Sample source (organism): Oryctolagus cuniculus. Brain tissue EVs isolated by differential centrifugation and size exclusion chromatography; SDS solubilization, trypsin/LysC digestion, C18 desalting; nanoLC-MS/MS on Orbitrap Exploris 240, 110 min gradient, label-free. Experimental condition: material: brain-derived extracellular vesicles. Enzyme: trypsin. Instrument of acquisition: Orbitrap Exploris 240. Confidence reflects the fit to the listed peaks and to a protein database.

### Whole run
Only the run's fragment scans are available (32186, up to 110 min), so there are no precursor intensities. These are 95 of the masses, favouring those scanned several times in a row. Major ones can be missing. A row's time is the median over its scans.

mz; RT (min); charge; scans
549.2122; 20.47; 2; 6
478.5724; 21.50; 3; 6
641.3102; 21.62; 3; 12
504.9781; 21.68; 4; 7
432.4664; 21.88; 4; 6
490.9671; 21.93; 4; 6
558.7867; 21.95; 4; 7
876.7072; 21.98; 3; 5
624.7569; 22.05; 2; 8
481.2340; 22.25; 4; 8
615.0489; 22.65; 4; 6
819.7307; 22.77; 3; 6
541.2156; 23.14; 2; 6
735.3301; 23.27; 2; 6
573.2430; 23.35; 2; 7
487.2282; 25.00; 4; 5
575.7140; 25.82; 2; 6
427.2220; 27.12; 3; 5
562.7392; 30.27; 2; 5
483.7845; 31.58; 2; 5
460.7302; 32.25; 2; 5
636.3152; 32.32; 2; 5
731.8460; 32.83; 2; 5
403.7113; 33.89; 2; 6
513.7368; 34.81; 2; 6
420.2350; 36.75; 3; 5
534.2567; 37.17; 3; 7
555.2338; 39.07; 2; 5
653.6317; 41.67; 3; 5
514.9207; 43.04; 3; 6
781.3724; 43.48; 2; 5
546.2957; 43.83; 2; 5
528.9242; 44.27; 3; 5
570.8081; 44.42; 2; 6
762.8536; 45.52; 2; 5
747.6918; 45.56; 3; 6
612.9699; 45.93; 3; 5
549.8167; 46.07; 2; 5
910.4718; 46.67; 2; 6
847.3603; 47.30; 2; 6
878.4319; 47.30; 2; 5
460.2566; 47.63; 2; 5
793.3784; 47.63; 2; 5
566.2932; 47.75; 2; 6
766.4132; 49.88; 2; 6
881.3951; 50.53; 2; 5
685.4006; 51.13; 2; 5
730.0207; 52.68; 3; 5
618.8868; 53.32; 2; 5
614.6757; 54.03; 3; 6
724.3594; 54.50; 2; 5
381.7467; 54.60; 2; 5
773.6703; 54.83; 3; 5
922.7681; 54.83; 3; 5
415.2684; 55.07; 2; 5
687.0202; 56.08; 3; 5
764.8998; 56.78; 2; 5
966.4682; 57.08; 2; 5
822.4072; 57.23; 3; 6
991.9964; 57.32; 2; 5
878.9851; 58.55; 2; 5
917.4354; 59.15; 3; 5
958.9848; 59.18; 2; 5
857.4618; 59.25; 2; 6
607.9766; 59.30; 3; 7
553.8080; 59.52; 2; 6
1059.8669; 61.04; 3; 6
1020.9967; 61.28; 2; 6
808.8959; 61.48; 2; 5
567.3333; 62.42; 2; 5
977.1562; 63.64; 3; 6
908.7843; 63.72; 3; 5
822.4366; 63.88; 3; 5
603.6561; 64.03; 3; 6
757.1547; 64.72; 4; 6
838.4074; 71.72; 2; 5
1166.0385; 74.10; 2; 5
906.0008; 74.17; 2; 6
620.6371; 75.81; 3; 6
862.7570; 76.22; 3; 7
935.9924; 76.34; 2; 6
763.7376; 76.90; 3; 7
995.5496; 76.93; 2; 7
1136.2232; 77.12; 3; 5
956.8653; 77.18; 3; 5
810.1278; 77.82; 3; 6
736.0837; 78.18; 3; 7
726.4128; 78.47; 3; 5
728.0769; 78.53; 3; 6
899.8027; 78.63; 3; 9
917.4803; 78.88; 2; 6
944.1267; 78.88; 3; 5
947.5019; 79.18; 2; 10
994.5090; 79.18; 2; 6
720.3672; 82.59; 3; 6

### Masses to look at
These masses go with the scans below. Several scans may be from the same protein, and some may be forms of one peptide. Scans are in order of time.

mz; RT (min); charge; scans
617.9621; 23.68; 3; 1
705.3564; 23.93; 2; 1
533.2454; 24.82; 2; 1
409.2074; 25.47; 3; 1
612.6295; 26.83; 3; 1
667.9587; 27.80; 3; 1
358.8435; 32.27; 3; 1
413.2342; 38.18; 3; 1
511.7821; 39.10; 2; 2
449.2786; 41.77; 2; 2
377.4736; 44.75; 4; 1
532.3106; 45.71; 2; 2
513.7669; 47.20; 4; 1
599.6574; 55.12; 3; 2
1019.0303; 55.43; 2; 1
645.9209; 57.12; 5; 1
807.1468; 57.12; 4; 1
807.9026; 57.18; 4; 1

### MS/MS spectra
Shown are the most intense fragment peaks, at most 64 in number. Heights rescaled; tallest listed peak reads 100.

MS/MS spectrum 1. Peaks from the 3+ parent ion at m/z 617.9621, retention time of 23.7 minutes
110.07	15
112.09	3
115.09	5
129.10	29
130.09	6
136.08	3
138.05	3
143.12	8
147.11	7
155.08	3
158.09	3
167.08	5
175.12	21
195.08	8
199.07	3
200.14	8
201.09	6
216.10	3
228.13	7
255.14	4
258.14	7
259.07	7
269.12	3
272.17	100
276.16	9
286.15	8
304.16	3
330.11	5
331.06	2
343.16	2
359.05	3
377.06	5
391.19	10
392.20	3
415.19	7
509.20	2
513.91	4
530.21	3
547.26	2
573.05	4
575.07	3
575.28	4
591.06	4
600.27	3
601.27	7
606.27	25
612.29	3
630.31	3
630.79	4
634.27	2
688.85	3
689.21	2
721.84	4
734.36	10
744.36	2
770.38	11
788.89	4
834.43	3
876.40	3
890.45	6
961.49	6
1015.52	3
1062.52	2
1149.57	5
Interpreted peaks:
112.09  R-NH3 immonium
158.09  y1-NH3
175.12  y1
228.13  internal-AGV
259.07  b2-NH3
330.11  b3-NH3
575.28  y16³⁺
606.27  y5
612.29  precursor-NH3³⁺
630.31  y12-H2O²⁺
688.85  y13²⁺
734.36  y6
744.36  y14-H2O²⁺
788.89  y15²⁺
890.45  y8
961.49  y9
1149.57  y11
Matches:
- QM(+15.99)AEVQSTAGVKPSC(+57.02)SR [0.99]
From: Neurexin-1 (NRXN1, A0A5F9CMI1)

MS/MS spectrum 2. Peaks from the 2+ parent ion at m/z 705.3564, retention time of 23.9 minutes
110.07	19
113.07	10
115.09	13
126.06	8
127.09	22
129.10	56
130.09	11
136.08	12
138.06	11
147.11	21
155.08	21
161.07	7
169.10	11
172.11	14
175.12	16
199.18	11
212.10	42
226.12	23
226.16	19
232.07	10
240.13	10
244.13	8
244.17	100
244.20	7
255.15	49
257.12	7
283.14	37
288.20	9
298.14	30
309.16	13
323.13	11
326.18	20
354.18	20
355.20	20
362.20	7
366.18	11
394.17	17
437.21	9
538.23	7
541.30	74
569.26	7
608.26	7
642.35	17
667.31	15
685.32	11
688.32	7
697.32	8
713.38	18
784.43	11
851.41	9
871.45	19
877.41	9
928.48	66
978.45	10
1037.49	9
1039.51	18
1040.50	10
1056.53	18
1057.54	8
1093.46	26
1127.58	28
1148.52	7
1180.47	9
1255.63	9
Interpreted peaks:
127.09  a2
129.10  y1-H2O
130.09  y1-NH3
147.11  y1
155.08  b2
169.10  internal-PA
212.10  b3
226.12  internal-PGA
226.16  y2-H2O
244.17  y2
255.15  a4
257.12  internal-AQG
283.14  b4
298.14  internal-PAE
326.18  a5
354.18  b5
355.20  y3-H2O
541.30  y5
642.35  y6
697.32  b9
713.38  y7
784.43  y8
851.41  b11-H2O
871.45  y9
928.48  y10
1039.51  y11-NH3
1056.53  y11
1127.58  y12
1255.63  y14
Matches:
- GPGAAQGSAATPAEPK [0.99]
From: Ubiquilin 2 (UBQLN2, G1TJP0)

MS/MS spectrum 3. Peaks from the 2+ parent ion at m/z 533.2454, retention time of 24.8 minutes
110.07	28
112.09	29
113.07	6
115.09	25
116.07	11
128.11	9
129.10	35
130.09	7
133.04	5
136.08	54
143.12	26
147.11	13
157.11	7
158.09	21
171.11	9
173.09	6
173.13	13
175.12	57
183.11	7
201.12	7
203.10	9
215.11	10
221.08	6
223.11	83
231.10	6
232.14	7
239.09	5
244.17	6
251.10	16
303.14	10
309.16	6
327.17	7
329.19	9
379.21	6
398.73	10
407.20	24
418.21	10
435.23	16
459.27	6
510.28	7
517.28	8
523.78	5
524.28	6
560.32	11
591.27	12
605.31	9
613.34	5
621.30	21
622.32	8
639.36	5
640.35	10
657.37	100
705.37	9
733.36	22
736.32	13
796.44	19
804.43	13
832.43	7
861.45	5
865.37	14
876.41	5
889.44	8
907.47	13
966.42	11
Interpreted peaks:
112.09  R-NH3 immonium
136.08  Y immonium
157.11  y1-H2O
158.09  y1-NH3
173.13  a2
175.12  y1
183.11  b2-H2O
201.12  b2
418.21  y3-NH3
435.23  y3
621.30  y5
736.32  y6
865.37  y7
966.42  y8
Matches:
- VTEDGEPYR [0.99]
From: Neutral alpha-glucosidase AB (G1TDC3)

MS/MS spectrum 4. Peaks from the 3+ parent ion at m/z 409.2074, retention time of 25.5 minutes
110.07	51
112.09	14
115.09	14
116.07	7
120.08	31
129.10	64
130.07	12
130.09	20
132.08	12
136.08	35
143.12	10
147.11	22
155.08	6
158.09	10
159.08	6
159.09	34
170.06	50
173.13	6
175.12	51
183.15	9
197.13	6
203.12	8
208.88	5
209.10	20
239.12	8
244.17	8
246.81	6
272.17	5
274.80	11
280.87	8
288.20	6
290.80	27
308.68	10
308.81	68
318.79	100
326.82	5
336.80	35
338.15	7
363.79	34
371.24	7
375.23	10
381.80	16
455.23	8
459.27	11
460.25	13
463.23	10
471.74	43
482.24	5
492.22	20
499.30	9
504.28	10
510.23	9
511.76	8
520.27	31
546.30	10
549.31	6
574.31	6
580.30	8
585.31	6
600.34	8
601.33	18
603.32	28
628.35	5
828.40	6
Interpreted peaks:
112.09  R-NH3 immonium
158.09  y1-NH3
159.09  W immonium
175.12  y1
308.68  y5²⁺
460.25  y4
463.23  y8-NH3²⁺
471.74  y8²⁺
511.76  y9-NH3²⁺
520.27  y9²⁺
828.40  y7-NH3
Matches:
- WPPNDRPSTR [0.99]
From: Neurexin-1 (NRXN1, A0A5F9CMI1)

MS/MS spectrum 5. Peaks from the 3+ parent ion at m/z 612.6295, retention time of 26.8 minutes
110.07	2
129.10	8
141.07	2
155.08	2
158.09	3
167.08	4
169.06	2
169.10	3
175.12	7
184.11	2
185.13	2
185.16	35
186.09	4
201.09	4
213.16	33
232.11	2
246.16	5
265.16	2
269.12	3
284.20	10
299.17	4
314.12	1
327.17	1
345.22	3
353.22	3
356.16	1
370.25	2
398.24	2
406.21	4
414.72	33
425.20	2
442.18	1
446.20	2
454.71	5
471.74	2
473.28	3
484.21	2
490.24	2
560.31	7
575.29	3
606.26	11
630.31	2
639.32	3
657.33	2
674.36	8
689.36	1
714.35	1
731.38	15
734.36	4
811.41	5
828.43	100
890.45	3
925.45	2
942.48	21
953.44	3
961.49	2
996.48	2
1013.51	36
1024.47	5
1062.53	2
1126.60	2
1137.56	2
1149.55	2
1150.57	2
Relative to scan 1, the neutral mass is about 16.00 Da lighter. The peaks in common include scan 1's y1, y5, y6, y8, y9 and y11.
Interpreted peaks:
158.09  y1-NH3
175.12  y1
232.11  a2
314.12  b3-NH3
442.18  b4-H2O
575.29  y11²⁺
606.26  y5
630.31  y12-H2O²⁺
639.32  y12²⁺
734.36  y6
890.45  y8
961.49  y9
1062.53  y10
1149.55  y11
Matches:
- QMAEVQSTAGVKPSC(+57.02)SR [0.90]
From: Neurexin-1 (NRXN1, A0A5F9CMI1)
Probably co-isolated: VLANPGNSQVAR (2+), giving b2 213.16, y2 246.16, b3 284.20, y3 345.22, b4 398.24, y4 473.28, y5 560.31, y6 674.36, y7 731.38, y8 828.43, y9 942.48, y10 1013.51, y11 1126.60

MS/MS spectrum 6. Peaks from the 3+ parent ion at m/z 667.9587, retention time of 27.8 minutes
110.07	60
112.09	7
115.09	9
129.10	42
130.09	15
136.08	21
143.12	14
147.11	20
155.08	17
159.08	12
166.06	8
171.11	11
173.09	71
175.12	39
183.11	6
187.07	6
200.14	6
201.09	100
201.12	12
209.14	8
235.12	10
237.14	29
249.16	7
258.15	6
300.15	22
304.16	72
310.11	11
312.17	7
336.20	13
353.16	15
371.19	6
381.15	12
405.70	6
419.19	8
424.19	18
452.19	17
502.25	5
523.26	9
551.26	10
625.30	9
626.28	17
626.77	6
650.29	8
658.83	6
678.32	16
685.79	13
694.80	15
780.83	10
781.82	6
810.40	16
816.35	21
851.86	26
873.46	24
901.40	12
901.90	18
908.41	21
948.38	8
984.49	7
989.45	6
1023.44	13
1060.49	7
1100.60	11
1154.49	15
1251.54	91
Interpreted peaks:
110.07  H immonium
112.09  R-NH3 immonium
143.12  internal-VA-CO
171.11  internal-VA
173.09  a2
175.12  y1
201.09  b2
235.12  internal-HP
300.15  b3
304.16  y2
310.11  internal-GDH
371.19  b4
381.15  internal-AGDH
419.19  y3
626.28  y10²⁺
678.32  y5
685.79  y11-H2O²⁺
694.80  y11²⁺
780.83  y13²⁺
816.35  y14²⁺
851.86  y15²⁺
901.40  y16²⁺
901.90  y16²⁺ iso1
908.41  y7
1023.44  y8
1154.49  y9
1251.54  y10
Matches:
- AEVAAGDHPMDTEMKDER [0.99]
From: Peptidyl-prolyl cis-trans isomerase FKBP4 (FKBP4, P27124)

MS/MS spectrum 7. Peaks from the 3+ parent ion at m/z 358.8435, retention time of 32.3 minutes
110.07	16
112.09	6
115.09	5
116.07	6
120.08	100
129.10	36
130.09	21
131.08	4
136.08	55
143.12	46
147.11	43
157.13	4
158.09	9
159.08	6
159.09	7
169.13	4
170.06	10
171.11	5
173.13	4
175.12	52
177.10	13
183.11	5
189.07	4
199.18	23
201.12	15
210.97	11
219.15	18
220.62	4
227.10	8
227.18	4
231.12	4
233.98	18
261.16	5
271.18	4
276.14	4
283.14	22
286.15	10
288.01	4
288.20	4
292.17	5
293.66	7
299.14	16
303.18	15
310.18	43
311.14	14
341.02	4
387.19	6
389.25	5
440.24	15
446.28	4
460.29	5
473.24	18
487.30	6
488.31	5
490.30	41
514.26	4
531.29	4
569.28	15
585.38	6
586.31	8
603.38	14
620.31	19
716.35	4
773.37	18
Interpreted peaks:
110.07  H immonium
112.09  R-NH3 immonium
120.08  F immonium
143.12  a2
158.09  y1-NH3
171.11  b2
175.12  y1
220.62  y3²⁺
276.14  y4-H2O²⁺
286.15  y2-NH3
303.18  y2
387.19  y6²⁺
440.24  y3
569.28  y4
716.35  y5
773.37  y6
Matches:
- GLMGFEHQR [0.99]
From: Neutral alpha-glucosidase AB (G1TDC3)

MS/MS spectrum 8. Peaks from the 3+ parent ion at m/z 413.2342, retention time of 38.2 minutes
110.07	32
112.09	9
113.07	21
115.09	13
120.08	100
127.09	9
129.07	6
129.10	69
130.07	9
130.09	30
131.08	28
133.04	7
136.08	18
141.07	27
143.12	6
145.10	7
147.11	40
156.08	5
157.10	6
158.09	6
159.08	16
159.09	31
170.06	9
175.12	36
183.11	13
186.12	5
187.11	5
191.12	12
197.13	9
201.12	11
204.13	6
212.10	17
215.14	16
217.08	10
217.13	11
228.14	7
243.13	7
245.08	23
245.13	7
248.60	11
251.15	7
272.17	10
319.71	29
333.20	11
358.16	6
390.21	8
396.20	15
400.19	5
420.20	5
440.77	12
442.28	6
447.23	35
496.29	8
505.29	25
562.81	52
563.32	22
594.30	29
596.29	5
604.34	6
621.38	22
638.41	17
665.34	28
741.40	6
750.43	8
Interpreted peaks:
112.09  R-NH3 immonium
158.09  y1-NH3
175.12  y1
201.12  a2
272.17  y2
319.71  y5²⁺
358.16  b3
440.77  y7²⁺
496.29  y8-H2O²⁺
505.29  y8²⁺
562.81  y9²⁺
621.38  y5-NH3
638.41  y5
750.43  y6-NH3
Matches:
- IDELEPLRPR [0.99]
From: Neutral alpha-glucosidase AB (G1TDC3)
Probably co-isolated: GTAFGGWK (2+), giving y1 147.11, b2 159.08, y2 333.20, y3 390.21, y4 447.23, y5 594.30, y6 665.34

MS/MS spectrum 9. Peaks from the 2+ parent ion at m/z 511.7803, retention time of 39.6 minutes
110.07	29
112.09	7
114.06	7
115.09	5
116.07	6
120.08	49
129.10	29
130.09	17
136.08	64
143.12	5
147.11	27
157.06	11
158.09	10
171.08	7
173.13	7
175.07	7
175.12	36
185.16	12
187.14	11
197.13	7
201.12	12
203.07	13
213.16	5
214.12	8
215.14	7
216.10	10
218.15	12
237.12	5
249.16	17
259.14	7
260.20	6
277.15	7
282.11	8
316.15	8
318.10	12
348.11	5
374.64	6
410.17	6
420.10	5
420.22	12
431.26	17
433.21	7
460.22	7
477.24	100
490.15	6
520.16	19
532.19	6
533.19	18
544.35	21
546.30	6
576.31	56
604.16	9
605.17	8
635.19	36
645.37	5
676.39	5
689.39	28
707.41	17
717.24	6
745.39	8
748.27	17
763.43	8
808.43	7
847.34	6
Interpreted peaks:
129.10  y1-H2O
130.09  y1-NH3
136.08  Y immonium
147.11  y1
175.07  a2
201.12  y2-NH3
203.07  b2
214.12  internal-GGV
218.15  y2
316.15  b3
431.26  y5
544.35  y6
707.41  y7
Matches:
- SDLYIGGVAK [0.99]
From: Neurexin-1 (NRXN1, A0A5F9CMI1)

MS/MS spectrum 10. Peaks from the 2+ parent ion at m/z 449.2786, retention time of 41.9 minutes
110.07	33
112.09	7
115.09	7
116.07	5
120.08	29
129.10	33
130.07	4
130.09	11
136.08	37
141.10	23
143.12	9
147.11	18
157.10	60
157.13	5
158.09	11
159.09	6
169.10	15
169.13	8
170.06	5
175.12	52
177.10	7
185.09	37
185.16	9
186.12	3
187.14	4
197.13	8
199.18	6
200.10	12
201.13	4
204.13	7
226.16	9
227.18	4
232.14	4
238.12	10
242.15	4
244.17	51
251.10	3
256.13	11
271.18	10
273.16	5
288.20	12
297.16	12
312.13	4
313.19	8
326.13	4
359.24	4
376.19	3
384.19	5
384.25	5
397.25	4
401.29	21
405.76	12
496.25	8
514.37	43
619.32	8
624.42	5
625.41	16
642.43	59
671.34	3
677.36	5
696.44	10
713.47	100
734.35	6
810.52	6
Interpreted peaks:
112.09  R-NH3 immonium
141.10  internal-PA-CO
157.10  a2
158.09  y1-NH3
169.10  internal-PA
175.12  y1
185.09  b2
200.10  internal-AQ
238.12  b3-H2O
242.15  internal-QI
256.13  b3
271.18  y2-NH3
288.20  y2
297.16  internal-PAQ
313.19  internal-AQI
384.19  b4
397.25  y7-NH3²⁺
401.29  y3
405.76  y7²⁺
514.37  y4
625.41  y5-NH3
642.43  y5
696.44  y6-NH3
713.47  y6
810.52  y7
Matches:
- SPAQILIR [0.50]
- SPAQILLR [0.50]
I/L variants: identical fragment masses.
From: Aldo-keto reductase family 1 member A1 (AKR1A1, A0A5F9CIC6)

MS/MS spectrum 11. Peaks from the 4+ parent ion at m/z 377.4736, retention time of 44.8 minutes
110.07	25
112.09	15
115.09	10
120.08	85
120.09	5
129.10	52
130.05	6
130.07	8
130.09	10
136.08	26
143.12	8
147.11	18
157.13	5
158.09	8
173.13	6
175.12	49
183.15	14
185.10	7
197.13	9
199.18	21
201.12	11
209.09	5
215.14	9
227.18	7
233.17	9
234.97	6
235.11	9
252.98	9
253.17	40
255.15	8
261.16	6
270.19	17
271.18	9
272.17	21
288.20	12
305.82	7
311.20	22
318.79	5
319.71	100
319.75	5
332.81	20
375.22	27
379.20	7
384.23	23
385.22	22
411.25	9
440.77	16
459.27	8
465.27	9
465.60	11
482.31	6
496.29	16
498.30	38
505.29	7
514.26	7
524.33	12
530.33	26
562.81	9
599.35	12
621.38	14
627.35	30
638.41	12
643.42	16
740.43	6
Against scan 8, this peptide measures about 269.18 Da heavier. Shared peaks include that scan's y1, y2, y5, y5²⁺, y7²⁺, y8²⁺ and y9²⁺. Moved by the same mass: scan 8's b3 to 627.35 (b5 here).
Interpreted peaks:
112.09  R-NH3 immonium
158.09  y1-NH3
175.12  y1
253.17  b2-NH3
255.15  y2-NH3
270.19  b2
271.18  y4²⁺
272.17  y2
311.20  y5-NH3²⁺
319.71  y5²⁺
375.22  y6-H2O²⁺
384.23  y6²⁺
385.22  internal-RID
411.25  y3-NH3
440.77  y7²⁺
465.27  y11³⁺
465.60  y11³⁺ iso1
496.29  y8-H2O²⁺
498.30  b4
505.29  y8²⁺
524.33  y4-NH3
562.81  y9²⁺
599.35  a5
621.38  y5-NH3
627.35  b5
638.41  y5
740.43  b6
Matches:
- IRIDELEPLRPR [0.99]
From: Neutral alpha-glucosidase AB (G1TDC3)

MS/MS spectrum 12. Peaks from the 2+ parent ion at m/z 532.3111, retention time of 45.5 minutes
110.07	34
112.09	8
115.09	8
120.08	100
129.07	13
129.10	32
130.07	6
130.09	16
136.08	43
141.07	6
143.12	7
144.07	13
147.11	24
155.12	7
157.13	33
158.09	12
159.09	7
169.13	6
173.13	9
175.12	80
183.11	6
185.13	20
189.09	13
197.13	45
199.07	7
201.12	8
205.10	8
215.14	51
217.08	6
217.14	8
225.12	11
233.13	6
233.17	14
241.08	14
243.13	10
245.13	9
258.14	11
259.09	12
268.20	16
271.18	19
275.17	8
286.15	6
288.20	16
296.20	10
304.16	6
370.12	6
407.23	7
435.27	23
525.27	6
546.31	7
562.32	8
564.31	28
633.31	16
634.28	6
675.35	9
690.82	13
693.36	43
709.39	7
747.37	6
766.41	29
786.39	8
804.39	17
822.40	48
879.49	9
Interpreted peaks:
120.08  F immonium
129.10  y1-H2O
130.09  y1-NH3
147.11  y1
157.13  a2
185.13  b2
258.14  y2-NH3
275.17  y2
562.32  y5
709.39  y6
766.41  y7
879.49  y8
Matches:
- LAIGFSTVQK [0.99]
From: Neurexin-1 (NRXN1, A0A5F9CMI1)
Probably co-isolated: ELEEEFIR (2+), giving y1 175.12, b2 243.13, y2 288.20, y3 435.27, y4 564.31, y5 693.36, y6 822.40

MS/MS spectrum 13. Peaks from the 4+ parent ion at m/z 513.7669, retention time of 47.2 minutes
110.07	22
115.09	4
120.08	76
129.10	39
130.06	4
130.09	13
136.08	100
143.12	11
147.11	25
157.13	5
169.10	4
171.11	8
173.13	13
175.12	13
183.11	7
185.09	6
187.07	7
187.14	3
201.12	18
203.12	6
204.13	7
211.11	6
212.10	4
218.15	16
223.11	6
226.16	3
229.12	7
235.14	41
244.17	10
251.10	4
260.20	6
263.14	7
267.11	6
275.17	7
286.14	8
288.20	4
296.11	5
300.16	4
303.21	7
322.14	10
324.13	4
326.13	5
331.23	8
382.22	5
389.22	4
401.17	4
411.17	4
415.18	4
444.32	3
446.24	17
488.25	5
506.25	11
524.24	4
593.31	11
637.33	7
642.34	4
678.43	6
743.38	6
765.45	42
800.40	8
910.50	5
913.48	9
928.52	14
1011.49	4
Interpreted peaks:
110.07  H immonium
120.08  F immonium
129.10  y1-H2O
130.09  y1-NH3
136.08  Y immonium
147.11  y1
173.13  internal-SI-CO
183.11  internal-SI-H2O
185.09  internal-PS
187.07  b2
201.12  internal-SI
204.13  y2
223.11  internal-SY-CO
226.16  internal-KP
251.10  internal-SY
275.17  y3
322.14  internal-SYA
324.13  b3
389.22  y4
411.17  b4
446.24  y5
506.25  y10²⁺
524.24  b5
593.31  y6
637.33  b6
800.40  b7
913.48  b8
1011.49  y10
Matches:
- GEHSILYLKPSYAFGNAGK [0.99]
From: Peptidyl-prolyl cis-trans isomerase FKBP4 (FKBP4, P27124)
Probably co-isolated: VYSYALALK (2+), giving y2 260.20, b2 263.14, y3 331.23, y4 444.32, y7 765.45, y8 928.52

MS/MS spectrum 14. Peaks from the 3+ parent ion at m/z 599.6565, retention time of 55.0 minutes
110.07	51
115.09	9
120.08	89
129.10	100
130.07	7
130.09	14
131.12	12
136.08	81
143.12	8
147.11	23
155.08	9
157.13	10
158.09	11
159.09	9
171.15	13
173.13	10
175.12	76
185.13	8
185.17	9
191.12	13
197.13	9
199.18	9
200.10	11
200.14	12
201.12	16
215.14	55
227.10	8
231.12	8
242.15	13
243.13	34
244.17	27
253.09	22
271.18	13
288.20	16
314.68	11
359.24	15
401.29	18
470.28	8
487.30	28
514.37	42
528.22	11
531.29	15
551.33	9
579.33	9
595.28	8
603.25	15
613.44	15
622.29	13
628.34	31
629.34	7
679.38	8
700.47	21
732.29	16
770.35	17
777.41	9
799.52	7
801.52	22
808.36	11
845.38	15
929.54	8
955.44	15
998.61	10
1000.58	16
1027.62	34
Interpreted peaks:
110.07  H immonium
120.08  F immonium
158.09  y1-NH3
175.12  y1
215.14  a2
227.10  internal-PE
243.13  b2
253.09  internal-HD
271.18  y2-NH3
288.20  y2
401.29  y3
514.37  y4
528.22  internal-FQHD
613.44  y5
700.47  y6
770.35  b6
801.52  y7
1027.62  y9
Matches:
- LEFQHDPETSVLILR [0.99]
From: Neutral alpha-glucosidase AB (G1TDC3)

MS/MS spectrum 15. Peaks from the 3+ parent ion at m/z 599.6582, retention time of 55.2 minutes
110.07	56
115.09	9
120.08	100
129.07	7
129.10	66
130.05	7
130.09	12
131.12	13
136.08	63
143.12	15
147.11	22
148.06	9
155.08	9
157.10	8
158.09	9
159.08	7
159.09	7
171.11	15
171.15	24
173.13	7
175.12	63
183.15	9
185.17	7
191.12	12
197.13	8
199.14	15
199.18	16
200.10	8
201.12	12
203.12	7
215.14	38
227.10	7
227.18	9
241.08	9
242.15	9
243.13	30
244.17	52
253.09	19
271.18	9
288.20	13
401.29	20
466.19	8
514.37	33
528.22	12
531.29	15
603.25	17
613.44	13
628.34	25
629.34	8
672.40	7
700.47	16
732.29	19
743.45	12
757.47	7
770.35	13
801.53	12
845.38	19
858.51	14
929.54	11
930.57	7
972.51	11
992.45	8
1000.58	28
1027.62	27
The same precursor as scan 14 and at about the same time. Shared peaks include scan 14's y1, y2, y3, y4, y5, y6, y7 and y9.
Interpreted peaks:
110.07  H immonium
120.08  F immonium
158.09  y1-NH3
175.12  y1
215.14  a2
243.13  b2
271.18  y2-NH3
288.20  y2
401.29  y3
514.37  y4
528.22  internal-FQHD
613.44  y5
700.47  y6
770.35  b6
801.53  y7
930.57  y8
1027.62  y9
Matches:
- LEFQHDPETSVLILR [0.99]
From: Neutral alpha-glucosidase AB (G1TDC3)

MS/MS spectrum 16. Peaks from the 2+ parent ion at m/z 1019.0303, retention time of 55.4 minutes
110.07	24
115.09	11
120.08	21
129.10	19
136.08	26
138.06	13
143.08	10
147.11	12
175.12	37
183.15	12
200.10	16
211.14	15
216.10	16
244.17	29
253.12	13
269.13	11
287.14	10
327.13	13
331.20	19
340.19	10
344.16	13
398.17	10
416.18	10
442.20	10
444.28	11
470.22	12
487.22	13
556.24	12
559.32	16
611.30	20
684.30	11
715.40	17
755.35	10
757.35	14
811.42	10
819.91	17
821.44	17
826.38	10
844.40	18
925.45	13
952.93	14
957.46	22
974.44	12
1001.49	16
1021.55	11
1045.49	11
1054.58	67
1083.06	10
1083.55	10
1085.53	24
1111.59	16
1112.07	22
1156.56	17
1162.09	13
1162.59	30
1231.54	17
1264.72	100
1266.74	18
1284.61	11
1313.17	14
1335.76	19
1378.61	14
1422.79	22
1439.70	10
Interpreted peaks:
115.09  a2
129.10  y1-H2O
143.08  b2
147.11  y1
216.10  internal-SGA
244.17  y2
269.13  internal-AQS-H2O
287.14  internal-AQS
331.20  y3
340.19  internal-PLE
344.16  internal-SGAQ
398.17  b5-H2O
416.18  b5
444.28  y4
487.22  b6
559.32  y5
611.30  internal-PLEGVD
684.30  b8-H2O
715.40  y7
1054.58  y10
1264.72  y12
1335.76  y13
1422.79  y14
Matches:
- AAESGAQSAPLPLEGVDISPK [0.99]
From: Peptidyl-prolyl cis-trans isomerase FKBP4 (FKBP4, P27124)

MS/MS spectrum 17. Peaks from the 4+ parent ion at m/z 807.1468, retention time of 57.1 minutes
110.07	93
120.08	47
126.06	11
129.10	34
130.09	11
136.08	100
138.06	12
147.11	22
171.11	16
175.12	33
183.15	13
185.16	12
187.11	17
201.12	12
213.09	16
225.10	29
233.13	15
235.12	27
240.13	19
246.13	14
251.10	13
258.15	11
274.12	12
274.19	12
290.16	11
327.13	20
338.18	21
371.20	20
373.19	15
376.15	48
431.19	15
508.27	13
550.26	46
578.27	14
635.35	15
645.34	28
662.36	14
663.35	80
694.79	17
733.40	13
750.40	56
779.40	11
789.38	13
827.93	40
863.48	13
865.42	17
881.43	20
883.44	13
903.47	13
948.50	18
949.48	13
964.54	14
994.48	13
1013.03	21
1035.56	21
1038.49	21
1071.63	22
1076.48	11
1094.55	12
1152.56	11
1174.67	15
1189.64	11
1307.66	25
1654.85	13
Interpreted peaks:
110.07  H immonium
129.10  y1-H2O
130.09  y1-NH3
136.08  Y immonium
147.11  y1
201.12  internal-SL
213.09  internal-PD
225.10  b2
235.12  internal-PH
338.18  b3
371.20  y3
373.19  internal-QIM
376.15  internal-PYD
508.27  y4
550.26  b5
635.35  a6
645.34  b6-H2O
663.35  b6
779.40  y13²⁺
827.93  y14²⁺
881.43  y7
883.44  y15-H2O²⁺
1013.03  y18²⁺
1038.49  b9
1094.55  y19²⁺
1307.66  y11
1654.85  y14
Matches:
- HSLPDLPYDYGALEPHINAQIMELHHSK [0.99]
From: Superoxide dismutase [Mn], mitochondrial (SOD2, P41982)

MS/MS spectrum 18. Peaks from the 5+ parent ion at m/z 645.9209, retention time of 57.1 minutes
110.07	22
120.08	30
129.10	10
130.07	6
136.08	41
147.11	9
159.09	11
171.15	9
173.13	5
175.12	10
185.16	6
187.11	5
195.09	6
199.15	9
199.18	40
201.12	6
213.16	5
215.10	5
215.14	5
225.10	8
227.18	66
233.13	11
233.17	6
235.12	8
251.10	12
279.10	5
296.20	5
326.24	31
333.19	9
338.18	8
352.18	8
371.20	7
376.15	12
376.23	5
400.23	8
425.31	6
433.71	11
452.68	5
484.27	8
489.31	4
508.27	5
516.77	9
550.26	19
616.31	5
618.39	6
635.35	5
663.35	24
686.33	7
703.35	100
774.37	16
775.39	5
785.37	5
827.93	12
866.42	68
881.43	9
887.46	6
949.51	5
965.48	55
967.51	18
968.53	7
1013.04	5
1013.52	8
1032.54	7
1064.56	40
Same neutral mass as scan 17, at another charge and at about the same time. The peaks in common include scan 17's b3, b5, b6, y1, y3, y4, y7 and y14²⁺.
Interpreted peaks:
110.07  H immonium
129.10  y1-H2O
136.08  Y immonium
147.11  y1
225.10  b2
338.18  b3
371.20  y3
508.27  y4
550.26  b5
635.35  a6
663.35  b6
827.93  y14²⁺
881.43  y7
Matches:
- HSLPDLPYDYGALEPHINAQIMELHHSK [0.90]
From: Superoxide dismutase [Mn], mitochondrial (SOD2, P41982)

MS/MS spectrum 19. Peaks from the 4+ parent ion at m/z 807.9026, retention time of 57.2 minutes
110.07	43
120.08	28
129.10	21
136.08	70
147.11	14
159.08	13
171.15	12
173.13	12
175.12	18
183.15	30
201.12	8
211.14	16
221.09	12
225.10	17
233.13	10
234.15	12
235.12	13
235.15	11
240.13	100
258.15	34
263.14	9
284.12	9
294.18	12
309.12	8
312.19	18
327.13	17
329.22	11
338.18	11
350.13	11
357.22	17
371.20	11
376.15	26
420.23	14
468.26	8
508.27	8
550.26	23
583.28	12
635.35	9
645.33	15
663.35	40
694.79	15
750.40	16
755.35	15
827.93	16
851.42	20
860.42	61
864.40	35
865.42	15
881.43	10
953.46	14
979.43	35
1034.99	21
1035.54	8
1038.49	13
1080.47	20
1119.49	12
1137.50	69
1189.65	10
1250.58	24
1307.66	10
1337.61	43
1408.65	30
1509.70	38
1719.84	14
Interpreted peaks:
110.07  H immonium
129.10  y1-H2O
136.08  Y immonium
147.11  y1
225.10  b2
234.15  y2
338.18  b3
371.20  y3
376.15  internal-PYD
550.26  b5
635.35  a6
645.33  b6-H2O
663.35  b6
827.93  y14²⁺
864.40  y7-NH3
881.43  y7
1038.49  b9
1307.66  y11
Matches:
- HSLPDLPYDYGALEPHINAQIMELHHSK at M+3 [0.90]
From: Superoxide dismutase [Mn], mitochondrial (SOD2, P41982)

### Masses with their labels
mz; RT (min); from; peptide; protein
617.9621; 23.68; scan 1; QM(+15.99)AEVQSTAGVKPSC(+57.02)SR; NRXN1
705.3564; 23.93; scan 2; GPGAAQGSAATPAEPK; UBQLN2
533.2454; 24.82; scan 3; VTEDGEPYR; Neutral alpha-glucosidase AB (G1TDC3)
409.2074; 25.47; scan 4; WPPNDRPSTR; NRXN1
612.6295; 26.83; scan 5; QMAEVQSTAGVKPSC(+57.02)SR; NRXN1
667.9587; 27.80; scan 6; AEVAAGDHPMDTEMKDER; FKBP4
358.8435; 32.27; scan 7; GLMGFEHQR; Neutral alpha-glucosidase AB (G1TDC3)
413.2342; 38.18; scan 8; IDELEPLRPR; Neutral alpha-glucosidase AB (G1TDC3)
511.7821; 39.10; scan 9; SDLYIGGVAK; NRXN1
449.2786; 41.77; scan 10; SPAQILIR (I or L uncertain); AKR1A1
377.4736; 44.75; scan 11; IRIDELEPLRPR; Neutral alpha-glucosidase AB (G1TDC3)
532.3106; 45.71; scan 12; LAIGFSTVQK; NRXN1
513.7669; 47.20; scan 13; GEHSILYLKPSYAFGNAGK; FKBP4
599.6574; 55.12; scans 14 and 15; LEFQHDPETSVLILR; Neutral alpha-glucosidase AB (G1TDC3)
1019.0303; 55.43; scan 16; AAESGAQSAPLPLEGVDISPK; FKBP4
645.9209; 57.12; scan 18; HSLPDLPYDYGALEPHINAQIMELHHSK; SOD2
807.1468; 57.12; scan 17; HSLPDLPYDYGALEPHINAQIMELHHSK; SOD2
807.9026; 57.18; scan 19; HSLPDLPYDYGALEPHINAQIMELHHSK at M+3; SOD2

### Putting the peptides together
- Scans 1, 4, 5, 9 and 12: 4 peptides of Neurexin-1 (NRXN1, A0A5F9CMI1). These scans cover residues 658-674, 1024-1033, 1139-1148 and 1152-1161 of its 1507 residues.
- Scans 3, 7, 8, 11, 14 and 15: 5 peptides of Neutral alpha-glucosidase AB (G1TDC3). These scans cover residues 101-112, 174-182, 292-300 and 937-951 of its 966 residues.
- Scans 6, 13 and 16: 3 peptides of Peptidyl-prolyl cis-trans isomerase FKBP4 (FKBP4, P27124). These scans cover residues 8-28, 214-232 and 427-444 of its 458 residues.